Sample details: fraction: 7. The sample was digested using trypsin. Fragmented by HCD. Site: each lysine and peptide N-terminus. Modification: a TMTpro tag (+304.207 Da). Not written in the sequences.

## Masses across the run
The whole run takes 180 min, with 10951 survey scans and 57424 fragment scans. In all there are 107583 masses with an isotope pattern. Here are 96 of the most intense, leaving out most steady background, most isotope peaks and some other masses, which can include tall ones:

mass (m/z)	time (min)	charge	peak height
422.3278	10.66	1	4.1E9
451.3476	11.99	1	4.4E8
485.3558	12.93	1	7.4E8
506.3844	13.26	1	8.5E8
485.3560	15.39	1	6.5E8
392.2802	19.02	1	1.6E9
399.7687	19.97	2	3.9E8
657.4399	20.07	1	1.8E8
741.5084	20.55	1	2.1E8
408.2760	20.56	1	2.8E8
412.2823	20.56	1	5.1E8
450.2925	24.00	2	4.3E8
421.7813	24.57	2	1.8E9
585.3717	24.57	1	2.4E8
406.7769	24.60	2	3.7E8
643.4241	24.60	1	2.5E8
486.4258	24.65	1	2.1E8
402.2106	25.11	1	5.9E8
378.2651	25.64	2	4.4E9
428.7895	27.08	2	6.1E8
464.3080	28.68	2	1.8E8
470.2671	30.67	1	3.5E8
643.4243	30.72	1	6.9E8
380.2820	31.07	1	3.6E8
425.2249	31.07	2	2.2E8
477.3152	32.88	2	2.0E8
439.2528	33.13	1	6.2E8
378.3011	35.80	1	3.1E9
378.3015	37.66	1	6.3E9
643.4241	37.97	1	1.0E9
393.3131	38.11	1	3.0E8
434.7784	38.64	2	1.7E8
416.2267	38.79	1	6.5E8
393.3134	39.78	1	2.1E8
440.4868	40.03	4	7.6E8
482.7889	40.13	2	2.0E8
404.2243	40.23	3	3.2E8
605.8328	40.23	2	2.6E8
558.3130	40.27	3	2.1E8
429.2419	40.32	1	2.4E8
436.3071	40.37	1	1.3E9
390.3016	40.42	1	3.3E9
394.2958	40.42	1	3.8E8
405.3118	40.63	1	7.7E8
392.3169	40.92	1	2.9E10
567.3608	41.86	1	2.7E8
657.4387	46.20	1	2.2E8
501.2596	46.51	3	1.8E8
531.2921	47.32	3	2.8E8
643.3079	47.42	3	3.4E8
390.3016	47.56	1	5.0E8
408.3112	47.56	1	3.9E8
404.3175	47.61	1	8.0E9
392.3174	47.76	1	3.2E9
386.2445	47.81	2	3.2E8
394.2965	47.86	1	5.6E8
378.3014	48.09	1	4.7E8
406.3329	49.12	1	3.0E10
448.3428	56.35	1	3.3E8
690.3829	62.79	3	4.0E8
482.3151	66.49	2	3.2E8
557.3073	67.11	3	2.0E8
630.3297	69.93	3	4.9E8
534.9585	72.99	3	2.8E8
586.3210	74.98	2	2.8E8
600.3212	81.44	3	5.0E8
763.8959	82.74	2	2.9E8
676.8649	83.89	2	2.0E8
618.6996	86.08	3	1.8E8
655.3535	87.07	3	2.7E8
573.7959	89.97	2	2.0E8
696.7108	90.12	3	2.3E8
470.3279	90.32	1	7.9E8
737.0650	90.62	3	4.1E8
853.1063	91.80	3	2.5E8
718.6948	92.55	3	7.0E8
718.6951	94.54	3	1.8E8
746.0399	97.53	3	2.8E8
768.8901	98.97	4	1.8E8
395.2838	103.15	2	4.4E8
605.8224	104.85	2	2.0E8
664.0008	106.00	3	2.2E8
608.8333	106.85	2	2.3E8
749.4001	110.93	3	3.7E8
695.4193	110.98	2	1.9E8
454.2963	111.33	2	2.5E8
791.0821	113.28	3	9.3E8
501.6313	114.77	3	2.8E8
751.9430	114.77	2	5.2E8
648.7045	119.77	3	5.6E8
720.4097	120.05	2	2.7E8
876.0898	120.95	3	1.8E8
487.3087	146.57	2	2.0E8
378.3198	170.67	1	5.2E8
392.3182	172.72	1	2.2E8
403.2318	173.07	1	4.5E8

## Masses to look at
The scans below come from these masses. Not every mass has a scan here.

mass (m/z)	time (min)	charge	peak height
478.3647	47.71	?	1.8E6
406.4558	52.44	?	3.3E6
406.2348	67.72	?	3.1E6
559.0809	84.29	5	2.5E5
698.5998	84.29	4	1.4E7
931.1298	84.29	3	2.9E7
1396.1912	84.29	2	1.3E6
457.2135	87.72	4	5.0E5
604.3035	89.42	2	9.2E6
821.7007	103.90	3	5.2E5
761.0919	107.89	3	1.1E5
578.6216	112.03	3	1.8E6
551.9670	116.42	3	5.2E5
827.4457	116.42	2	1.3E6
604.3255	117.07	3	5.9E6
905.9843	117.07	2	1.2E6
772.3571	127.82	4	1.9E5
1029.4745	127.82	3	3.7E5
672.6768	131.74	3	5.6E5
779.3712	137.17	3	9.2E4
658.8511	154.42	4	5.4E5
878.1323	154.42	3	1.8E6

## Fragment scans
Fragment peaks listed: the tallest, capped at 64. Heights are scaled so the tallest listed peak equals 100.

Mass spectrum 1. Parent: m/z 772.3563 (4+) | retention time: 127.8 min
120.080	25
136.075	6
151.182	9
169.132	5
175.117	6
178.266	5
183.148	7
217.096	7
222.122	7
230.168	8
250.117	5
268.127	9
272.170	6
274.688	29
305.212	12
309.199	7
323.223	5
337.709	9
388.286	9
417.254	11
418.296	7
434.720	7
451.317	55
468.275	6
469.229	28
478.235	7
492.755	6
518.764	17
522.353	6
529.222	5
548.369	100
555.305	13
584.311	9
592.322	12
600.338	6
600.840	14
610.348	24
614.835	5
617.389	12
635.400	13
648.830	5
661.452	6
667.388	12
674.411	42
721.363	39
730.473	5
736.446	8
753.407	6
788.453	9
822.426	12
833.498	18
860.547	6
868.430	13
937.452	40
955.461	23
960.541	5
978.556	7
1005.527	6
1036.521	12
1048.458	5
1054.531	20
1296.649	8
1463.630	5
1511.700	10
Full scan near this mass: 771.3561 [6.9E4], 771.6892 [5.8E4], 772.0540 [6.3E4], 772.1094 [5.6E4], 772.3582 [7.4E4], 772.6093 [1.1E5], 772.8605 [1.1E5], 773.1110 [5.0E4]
Fragment ions: y(1)+ (451.317); y(2)+ (548.369); y(2)++ (274.688); b(3)+ (592.322); b(4)+ (721.363); b(5)+ (868.430); b(6)+ (955.461); b(7)+ (1054.531); b(9)+ (1296.649); y(3)-H3PO4+ (617.389); y(3)-H3PO4++ (309.199); y(4)-H3PO4+ (674.411); y(4)-H3PO4++ (337.709); y(5)-H3PO4+ (788.453); b(6)-H2O+ (937.452); b(7)-H2O+ (1036.521); imm(F) (120.080); imm(Y) (136.075); cleaved tag (305.212)
Peptide matches:
1. ESAEFSVLEYSEM(ox)GSSFNGS(ph)PK, probability 99%

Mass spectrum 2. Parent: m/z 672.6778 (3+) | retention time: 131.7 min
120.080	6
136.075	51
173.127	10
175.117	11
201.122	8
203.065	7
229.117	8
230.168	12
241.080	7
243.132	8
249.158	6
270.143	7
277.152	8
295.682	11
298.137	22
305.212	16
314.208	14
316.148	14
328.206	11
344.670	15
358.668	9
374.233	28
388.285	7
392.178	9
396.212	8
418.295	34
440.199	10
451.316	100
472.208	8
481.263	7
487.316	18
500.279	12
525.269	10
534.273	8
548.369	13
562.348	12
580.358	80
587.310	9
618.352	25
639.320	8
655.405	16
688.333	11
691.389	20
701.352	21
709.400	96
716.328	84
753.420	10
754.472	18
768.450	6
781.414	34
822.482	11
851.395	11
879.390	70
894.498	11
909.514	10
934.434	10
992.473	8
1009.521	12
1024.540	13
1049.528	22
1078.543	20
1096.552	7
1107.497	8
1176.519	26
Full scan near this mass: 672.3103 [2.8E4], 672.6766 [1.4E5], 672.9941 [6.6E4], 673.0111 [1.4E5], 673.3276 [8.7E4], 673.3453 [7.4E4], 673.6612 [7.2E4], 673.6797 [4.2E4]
Fragment ions: y(1)+ (451.316); y(2)+ (580.358); y(3)+ (709.400); y(4)+ (822.482); y(5)+ (909.514); y(6)+ (1024.540); b(1)+ (472.208); b(3)+ (716.328); b(4)+ (879.390); b(5)+ (992.473); b(6)+ (1107.497); y(2)-H2O+ (562.348); y(3)-H2O+ (691.389); b(3)-H3PO4+ (618.352); b(4)-H3PO4+ (781.414); b(5)-H3PO4+ (894.498); b(6)-H3PO4+ (1009.521); b(7)-H3PO4+ (1096.552); b(7)-H2O+ (1176.519); a(3)+ (688.333); a(4)+ (851.395); internal-SL-CO (173.127); internal-SL (201.122); internal-DS (203.065); internal-LD (229.117); internal-LE (243.132); internal-YL-CO (249.158); internal-YL (277.152); internal-LDS-H2O (298.137); internal-LDS (316.148); internal-YLD (392.178); imm(F) (120.080); imm(Y) (136.075); cleaved tag (305.212)
Peptide matches:
1. S(ph)PFYLDSLEEK, probability 99%

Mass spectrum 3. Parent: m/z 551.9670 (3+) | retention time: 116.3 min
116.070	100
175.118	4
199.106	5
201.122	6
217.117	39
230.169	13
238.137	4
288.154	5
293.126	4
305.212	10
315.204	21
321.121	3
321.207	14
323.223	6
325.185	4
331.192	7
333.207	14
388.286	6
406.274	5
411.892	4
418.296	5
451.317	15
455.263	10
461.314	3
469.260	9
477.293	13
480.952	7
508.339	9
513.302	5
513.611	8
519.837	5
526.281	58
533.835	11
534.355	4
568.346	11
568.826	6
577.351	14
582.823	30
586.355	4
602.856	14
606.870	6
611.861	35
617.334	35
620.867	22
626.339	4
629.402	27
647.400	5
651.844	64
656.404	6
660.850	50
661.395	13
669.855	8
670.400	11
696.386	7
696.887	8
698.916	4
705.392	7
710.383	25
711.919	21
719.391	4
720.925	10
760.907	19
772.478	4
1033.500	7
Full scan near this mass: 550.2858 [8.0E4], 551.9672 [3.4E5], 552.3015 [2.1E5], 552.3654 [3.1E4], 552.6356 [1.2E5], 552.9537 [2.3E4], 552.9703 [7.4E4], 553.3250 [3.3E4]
Fragment ions: y(1)+ (116.070); y(2)+ (217.117); b(1)+ (461.314); b(5)++ (469.260); b(6)++ (526.281); b(7)++ (582.823); b(8)++ (626.339); b(9)++ (669.855); b(10)++ (719.391); y(2)-H2O+ (199.106); b(3)-H3PO4+ (629.402); b(3)-H3PO4++ (315.204); b(6)-H3PO4++ (477.293); b(7)-H3PO4++ (533.835); b(8)-H3PO4++ (577.351); b(8)-H2O++ (617.334); b(9)-H3PO4++ (620.867); b(9)-H2O++ (660.850); b(10)-H3PO4++ (670.400); b(10)-H2O++ (710.383); b(11)-H3PO4++ (720.925); b(11)-H2O++ (760.907); internal-LS (201.122); internal-LSS (288.154); internal-PLN (325.185); cleaved tag (305.212)
Peptide matches:
1. RVS(ph)PLNLSSVTP, probability 95%

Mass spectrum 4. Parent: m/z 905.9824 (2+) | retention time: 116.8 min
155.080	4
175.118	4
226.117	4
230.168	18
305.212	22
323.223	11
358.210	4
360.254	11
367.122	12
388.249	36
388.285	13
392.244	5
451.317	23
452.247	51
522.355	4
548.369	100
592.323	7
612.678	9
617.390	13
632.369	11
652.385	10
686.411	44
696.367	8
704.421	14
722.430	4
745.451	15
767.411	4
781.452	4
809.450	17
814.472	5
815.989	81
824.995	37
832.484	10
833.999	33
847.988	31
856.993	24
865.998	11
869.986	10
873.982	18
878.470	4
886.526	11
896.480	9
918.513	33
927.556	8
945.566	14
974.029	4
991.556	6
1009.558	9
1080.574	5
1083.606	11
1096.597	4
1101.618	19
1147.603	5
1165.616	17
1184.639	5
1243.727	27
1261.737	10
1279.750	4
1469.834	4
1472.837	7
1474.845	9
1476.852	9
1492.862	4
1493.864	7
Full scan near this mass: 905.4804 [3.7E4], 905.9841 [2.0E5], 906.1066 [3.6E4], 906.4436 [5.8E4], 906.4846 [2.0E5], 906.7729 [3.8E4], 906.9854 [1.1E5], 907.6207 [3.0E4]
Fragment ions: y(1)+ (451.317); y(2)+ (548.369); b(1)+ (452.247); b(3)+ (696.367); b(4)+ (809.450); b(5)+ (896.480); b(6)+ (1009.558); b(7)+ (1096.597); y(3)-H3PO4+ (617.390); y(4)-H3PO4+ (704.421); y(9)-H3PO4+ (1261.737); b(3)-CH4SO+ (632.369); b(4)-CH4SO+ (745.451); b(5)-CH4SO+ (832.484); b(5)-H2O+ (878.470); b(6)-CH4SO+ (945.566); b(6)-H2O+ (991.556); b(8)-H3PO4+ (1165.616); a(4)+ (781.452); precursor-H3PO4++ (856.993); precursor-CH4SO++ (873.982); internal-PFL (358.210); cleaved tag (305.212)
Peptide matches:
1. M(ox)PFLSISS(ph)PK, probability 99%

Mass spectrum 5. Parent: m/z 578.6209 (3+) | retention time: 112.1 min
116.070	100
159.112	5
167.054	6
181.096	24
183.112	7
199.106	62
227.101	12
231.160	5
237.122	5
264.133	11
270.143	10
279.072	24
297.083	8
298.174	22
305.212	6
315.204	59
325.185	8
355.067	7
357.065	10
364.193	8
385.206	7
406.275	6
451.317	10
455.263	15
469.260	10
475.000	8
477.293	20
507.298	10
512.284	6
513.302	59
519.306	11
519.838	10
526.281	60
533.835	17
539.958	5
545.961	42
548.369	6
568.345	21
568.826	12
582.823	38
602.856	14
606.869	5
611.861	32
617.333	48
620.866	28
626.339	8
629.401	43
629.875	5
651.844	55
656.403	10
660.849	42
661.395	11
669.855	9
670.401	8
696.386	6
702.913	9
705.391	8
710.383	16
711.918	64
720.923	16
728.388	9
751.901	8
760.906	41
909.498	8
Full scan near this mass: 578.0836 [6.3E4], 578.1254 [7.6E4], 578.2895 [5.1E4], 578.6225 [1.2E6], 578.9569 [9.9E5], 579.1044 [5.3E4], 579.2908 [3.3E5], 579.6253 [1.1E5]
Against scan 3, the neutral mass is about 79.96 Da heavier. The peaks in common include scan 3's b(5)++, b(6)++, b(7)++, b(8)++, b(9)++ and y(1)+. Shifted by that mass: that scan's y(2)+ to 297.083.
Fragment ions: y(1)+ (116.070); y(2)+ (297.083); b(1)++ (231.160); b(3)++ (364.193); b(5)++ (469.260); b(6)++ (526.281); b(7)++ (582.823); b(8)++ (626.339); b(9)++ (669.855); y(2)-H3PO4+ (199.106); y(2)-H2O+ (279.072); y(3)-H3PO4+ (298.174); y(4)-H3PO4+ (385.206); y(9)-H3PO4+ (909.498); b(3)-H3PO4+ (629.401); b(3)-H3PO4++ (315.204); b(6)-H3PO4++ (477.293); b(7)-H3PO4++ (533.835); b(8)-H2O++ (617.333); b(9)-H3PO4++ (620.866); b(9)-H2O++ (660.849); b(10)-H3PO4++ (670.401); b(10)-H2O++ (710.383); b(11)-H3PO4++ (760.906); precursor-H3PO4+++ (545.961); internal-PLN (325.185); cleaved tag (305.212)
Peptide matches:
1. RVS(ph)PLNLSSVT(ph)P, probability 95%

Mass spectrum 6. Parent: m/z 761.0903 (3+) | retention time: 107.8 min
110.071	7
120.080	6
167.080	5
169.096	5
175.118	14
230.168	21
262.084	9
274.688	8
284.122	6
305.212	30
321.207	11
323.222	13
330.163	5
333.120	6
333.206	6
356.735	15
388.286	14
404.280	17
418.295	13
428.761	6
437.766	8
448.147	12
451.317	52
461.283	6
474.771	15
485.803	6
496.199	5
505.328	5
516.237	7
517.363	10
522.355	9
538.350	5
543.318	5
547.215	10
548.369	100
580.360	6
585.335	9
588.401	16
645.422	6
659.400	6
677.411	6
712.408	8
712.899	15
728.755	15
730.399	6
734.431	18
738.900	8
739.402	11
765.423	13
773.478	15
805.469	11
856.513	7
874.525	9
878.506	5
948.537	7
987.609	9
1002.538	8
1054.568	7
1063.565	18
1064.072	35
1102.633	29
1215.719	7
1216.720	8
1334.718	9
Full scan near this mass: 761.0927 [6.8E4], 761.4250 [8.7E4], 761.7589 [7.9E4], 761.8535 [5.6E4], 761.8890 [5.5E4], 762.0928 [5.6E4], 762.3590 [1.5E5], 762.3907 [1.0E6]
Fragment ions: y(1)+ (451.317); y(2)+ (548.369); y(2)++ (274.688); y(3)+ (677.411); y(4)+ (734.431); y(5)+ (805.469); b(1)+ (404.280); b(2)+ (517.363); b(3)+ (588.401); b(4)+ (645.422); b(5)+ (773.478); b(6)+ (874.525); b(7)+ (987.609); b(8)+ (1102.633); b(9)+ (1215.719); y(3)-H2O+ (659.400); b(6)-H2O+ (856.513); internal-NM(ox) (262.084); internal-GEP (284.122); internal-TLD (330.163); internal-NM(ox)A (333.120); cleaved tag (305.212); b(9)+ iso1 (1216.720)
Peptide matches:
1. VLAGQTLDINM(ox)AGEPK, probability 99%

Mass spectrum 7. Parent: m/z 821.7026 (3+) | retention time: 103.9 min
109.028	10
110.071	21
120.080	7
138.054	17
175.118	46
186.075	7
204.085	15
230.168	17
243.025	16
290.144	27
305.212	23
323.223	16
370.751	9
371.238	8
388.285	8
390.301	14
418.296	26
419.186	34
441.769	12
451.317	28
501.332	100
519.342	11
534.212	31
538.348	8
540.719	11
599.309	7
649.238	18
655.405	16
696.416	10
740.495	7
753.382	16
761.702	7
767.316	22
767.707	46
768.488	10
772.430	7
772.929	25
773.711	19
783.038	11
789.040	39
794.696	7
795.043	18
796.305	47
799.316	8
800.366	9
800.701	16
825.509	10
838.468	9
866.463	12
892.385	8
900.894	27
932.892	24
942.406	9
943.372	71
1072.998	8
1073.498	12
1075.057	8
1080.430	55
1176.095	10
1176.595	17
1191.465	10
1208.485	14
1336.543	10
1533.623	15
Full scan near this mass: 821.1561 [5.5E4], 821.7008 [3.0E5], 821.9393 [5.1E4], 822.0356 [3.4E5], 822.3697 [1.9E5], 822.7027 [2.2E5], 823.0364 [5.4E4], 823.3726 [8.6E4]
Fragment ions: y(1)+ (175.118); y(2)+ (290.144); y(3)+ (419.186); y(4)+ (534.212); y(5)+ (649.238); y(6)+ (796.305); y(7)+ (943.372); y(8)+ (1080.430); y(8)++ (540.719); y(9)+ (1208.485); y(10)+ (1336.543); y(13)++ (799.316); y(16)++ (932.892); b(1)+ (418.296); b(2)+ (599.309); b(4)+ (753.382); b(5)+ (866.463); y(9)-NH3+ (1191.465); y(13)-CH4SO+ (1533.623); y(13)-CH4SO++ (767.316); y(16)-CH4SO++ (900.894); b(2)-H3PO4+ (501.332); b(4)-H3PO4+ (655.405); b(5)-H3PO4+ (768.488); b(6)-H3PO4+ (825.509); a(1)+ (390.301); a(5)+ (838.468); precursor-H3PO4+++ (789.040); precursor-CH4SO+++ (800.366); imm(H) (110.071); imm(F) (120.080); cleaved tag (305.212); precursor-CH4SO+++ iso1 (800.701)
Peptide matches:
1. LT(ph)PGIGGM(ox)QQHFFDDEDR, probability 99%

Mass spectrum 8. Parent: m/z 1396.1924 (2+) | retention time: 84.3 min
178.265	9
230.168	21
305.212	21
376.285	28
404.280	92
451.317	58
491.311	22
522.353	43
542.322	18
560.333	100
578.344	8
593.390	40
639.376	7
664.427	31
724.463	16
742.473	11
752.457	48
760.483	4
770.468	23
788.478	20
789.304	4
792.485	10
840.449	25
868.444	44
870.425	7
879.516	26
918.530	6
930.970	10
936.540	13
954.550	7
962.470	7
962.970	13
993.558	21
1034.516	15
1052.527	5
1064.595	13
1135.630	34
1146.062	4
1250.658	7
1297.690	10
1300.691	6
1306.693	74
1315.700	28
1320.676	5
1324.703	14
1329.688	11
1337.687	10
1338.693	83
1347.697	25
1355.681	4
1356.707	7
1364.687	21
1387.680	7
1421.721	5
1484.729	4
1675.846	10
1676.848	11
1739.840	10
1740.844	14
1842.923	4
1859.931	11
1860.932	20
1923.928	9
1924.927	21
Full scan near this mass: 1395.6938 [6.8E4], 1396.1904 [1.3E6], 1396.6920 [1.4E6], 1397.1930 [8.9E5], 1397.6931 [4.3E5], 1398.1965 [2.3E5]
Fragment ions: y(1)+ (451.317); y(2)+ (522.353); y(3)+ (593.390); y(4)+ (664.427); y(5)+ (792.485); y(6)+ (879.516); y(7)+ (993.558); y(8)+ (1064.595); y(9)+ (1135.630); y(10)+ (1250.658); y(11)+ (1337.687); y(12)+ (1484.729); y(15)+ (1739.840); y(15)++ (870.425); y(17)+ (1923.928); y(17)++ (962.470); b(1)+ (404.280); b(2)+ (491.311); b(5)+ (868.444); b(7)+ (1052.527); y(15)-CH4SO+ (1675.846); y(17)-CH4SO+ (1859.931); b(3)-H3PO4+ (560.333); b(5)-H3PO4+ (770.468); b(7)-H3PO4+ (954.550); b(7)-H2O+ (1034.516); b(11)-H3PO4+ (1356.707); a(1)+ (376.285); a(5)+ (840.449); precursor-NH3++ (1387.680); cleaved tag (305.212); y(17)++ iso1 (962.970); y(15)-CH4SO+ iso1 (1676.848); y(15)+ iso1 (1740.844); y(17)-CH4SO+ iso1 (1860.932); y(17)+ iso1 (1924.927)
Peptide matches:
1. VSS(ph)PLPSPSAM(ox)SDAANSQAAAK, probability 85%

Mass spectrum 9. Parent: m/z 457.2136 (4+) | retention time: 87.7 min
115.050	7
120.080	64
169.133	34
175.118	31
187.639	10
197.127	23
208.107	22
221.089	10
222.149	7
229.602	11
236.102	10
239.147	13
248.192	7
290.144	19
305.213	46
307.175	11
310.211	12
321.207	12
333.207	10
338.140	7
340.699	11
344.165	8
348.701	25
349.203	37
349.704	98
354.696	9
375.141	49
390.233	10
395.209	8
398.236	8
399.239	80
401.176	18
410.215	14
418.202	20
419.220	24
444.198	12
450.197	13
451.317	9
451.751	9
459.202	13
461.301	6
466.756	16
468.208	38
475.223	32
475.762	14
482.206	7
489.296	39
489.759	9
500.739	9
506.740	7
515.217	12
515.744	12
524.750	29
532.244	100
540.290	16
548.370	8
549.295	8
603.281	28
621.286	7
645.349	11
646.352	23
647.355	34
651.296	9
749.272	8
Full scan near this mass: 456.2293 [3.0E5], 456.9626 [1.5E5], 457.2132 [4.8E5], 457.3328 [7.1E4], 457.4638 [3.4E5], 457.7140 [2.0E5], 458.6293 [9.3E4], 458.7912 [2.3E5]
Fragment ions: no ion series assigned
Peptide matches: unidentified

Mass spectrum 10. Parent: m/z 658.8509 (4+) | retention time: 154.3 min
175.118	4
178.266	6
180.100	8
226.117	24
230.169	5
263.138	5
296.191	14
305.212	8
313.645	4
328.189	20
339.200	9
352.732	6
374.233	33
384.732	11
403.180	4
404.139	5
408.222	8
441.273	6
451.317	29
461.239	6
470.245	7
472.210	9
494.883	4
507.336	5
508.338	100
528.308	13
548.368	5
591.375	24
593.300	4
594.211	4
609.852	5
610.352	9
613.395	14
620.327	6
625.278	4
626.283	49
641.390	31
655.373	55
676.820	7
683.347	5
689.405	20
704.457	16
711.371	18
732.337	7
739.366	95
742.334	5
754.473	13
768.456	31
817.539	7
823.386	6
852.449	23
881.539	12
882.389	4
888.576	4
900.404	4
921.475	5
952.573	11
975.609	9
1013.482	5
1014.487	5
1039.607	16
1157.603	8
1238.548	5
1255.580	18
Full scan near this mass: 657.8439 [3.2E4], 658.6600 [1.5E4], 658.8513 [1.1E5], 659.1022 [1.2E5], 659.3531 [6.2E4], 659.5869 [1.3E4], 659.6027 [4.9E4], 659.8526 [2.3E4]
Fragment ions: y(1)+ (451.317); y(2)+ (508.338); y(3)+ (655.373); y(3)++ (328.189); y(4)+ (768.456); y(4)++ (384.732); y(5)+ (881.539); y(5)++ (441.273); y(6)+ (952.573); y(7)+ (1039.607); y(10)++ (689.405); b(1)+ (472.210); b(3)+ (626.283); b(4)+ (739.366); b(5)+ (852.449); b(9)+ (1255.580); y(3)-CH4SO+ (591.375); y(3)-CH4SO++ (296.191); y(4)-CH4SO+ (704.457); y(4)-CH4SO++ (352.732); y(5)-CH4SO+ (817.539); y(6)-CH4SO+ (888.576); y(7)-CH4SO+ (975.609); b(3)-H3PO4+ (528.308); b(4)-H3PO4+ (641.390); b(5)-H3PO4+ (754.473); b(6)-H2O+ (921.475); b(9)-H3PO4+ (1157.603); b(9)-NH3+ (1238.548); a(4)+ (711.371); internal-PQ (226.117); internal-PQL (339.200); internal-LSSD (403.180); internal-SSDN (404.139); internal-PQLSAL (610.352); cleaved tag (305.212)
Peptide matches:
1. S(ph)PGLLSSDNPQLSALLM(ox)GK, probability 99%

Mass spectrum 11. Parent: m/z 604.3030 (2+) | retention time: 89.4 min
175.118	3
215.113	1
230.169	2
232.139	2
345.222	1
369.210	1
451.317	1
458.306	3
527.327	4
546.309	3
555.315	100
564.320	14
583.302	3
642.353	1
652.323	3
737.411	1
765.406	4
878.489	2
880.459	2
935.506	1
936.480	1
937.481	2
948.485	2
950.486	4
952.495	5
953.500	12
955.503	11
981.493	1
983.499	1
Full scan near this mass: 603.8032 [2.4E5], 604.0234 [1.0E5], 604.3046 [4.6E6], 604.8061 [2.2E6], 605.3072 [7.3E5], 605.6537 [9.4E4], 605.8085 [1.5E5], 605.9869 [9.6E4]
Fragment ions: y(1)+ (175.118); y(2)+ (232.139); y(3)+ (345.222); y(4)+ (458.306); b(2)+ (583.302); y(2)-NH3+ (215.113); y(5)-H3PO4+ (527.327); y(6)-H3PO4+ (642.353); b(3)-H3PO4+ (652.323); b(4)-H3PO4+ (765.406); b(5)-H3PO4+ (878.489); b(6)-H3PO4+ (935.506); precursor-H3PO4++ (555.315)
Peptide matches:
1. YDS(ph)LLGR, probability 99%

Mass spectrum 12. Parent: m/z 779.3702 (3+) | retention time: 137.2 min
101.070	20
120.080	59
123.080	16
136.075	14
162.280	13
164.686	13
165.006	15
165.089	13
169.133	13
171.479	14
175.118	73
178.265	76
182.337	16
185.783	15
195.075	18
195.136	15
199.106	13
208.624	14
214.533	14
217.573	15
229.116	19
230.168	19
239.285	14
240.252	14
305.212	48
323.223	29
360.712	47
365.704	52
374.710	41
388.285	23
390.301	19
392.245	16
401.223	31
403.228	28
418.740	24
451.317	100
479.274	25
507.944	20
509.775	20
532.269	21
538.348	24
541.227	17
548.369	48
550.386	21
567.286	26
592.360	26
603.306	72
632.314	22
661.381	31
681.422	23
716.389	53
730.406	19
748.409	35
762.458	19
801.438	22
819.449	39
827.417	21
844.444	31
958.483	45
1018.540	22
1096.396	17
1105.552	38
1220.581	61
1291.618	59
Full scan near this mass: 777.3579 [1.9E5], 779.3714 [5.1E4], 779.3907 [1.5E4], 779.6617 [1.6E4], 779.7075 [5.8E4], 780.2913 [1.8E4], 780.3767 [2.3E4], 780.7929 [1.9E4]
Fragment ions: y(1)+ (175.118); y(3)+ (403.228); y(4)+ (532.269); y(5)+ (603.306); y(6)+ (716.389); y(7)+ (844.444); y(8)+ (958.483); y(9)+ (1105.552); y(10)+ (1220.581); y(11)+ (1291.618); b(1)+ (392.245); b(2)+ (479.274); b(3)+ (592.360); y(7)-NH3+ (827.417); b(4)-H3PO4+ (661.381); b(5)-H3PO4+ (748.409); b(6)-H3PO4+ (819.449); b(8)-H3PO4+ (1018.540); internal-LD (229.116); imm(Q) (101.070); imm(F) (120.080); cleaved tag (305.212)
Peptide matches:
1. SSLS(ph)SAQADFNQLAELDR, probability 70%
2. SSLSS(ph)AQADFNQLAELDR, probability 25%
These differ only in where the modification sits.

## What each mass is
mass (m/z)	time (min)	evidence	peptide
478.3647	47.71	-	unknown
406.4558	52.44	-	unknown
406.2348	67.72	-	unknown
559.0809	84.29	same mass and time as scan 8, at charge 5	VSS(ph)PLPSPSAM(ox)SDAANSQAAAK
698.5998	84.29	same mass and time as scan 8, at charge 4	VSS(ph)PLPSPSAM(ox)SDAANSQAAAK
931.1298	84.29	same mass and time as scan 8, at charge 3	VSS(ph)PLPSPSAM(ox)SDAANSQAAAK
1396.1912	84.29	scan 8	VSS(ph)PLPSPSAM(ox)SDAANSQAAAK
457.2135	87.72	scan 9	unknown
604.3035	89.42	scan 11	YDS(ph)LLGR
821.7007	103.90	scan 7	LT(ph)PGIGGM(ox)QQHFFDDEDR
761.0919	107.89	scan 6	VLAGQTLDINM(ox)AGEPK
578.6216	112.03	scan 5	RVS(ph)PLNLSSVT(ph)P
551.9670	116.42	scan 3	RVS(ph)PLNLSSVTP
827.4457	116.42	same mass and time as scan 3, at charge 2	RVS(ph)PLNLSSVTP
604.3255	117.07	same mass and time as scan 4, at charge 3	M(ox)PFLSISS(ph)PK
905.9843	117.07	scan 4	M(ox)PFLSISS(ph)PK
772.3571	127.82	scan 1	ESAEFSVLEYSEM(ox)GSSFNGS(ph)PK
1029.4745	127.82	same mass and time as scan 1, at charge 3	ESAEFSVLEYSEM(ox)GSSFNGS(ph)PK
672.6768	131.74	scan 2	S(ph)PFYLDSLEEK
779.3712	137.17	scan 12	SSLS(ph)SAQADFNQLAELDR (site uncertain)
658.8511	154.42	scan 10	S(ph)PGLLSSDNPQLSALLM(ox)GK
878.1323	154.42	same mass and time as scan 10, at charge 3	S(ph)PGLLSSDNPQLSALLM(ox)GK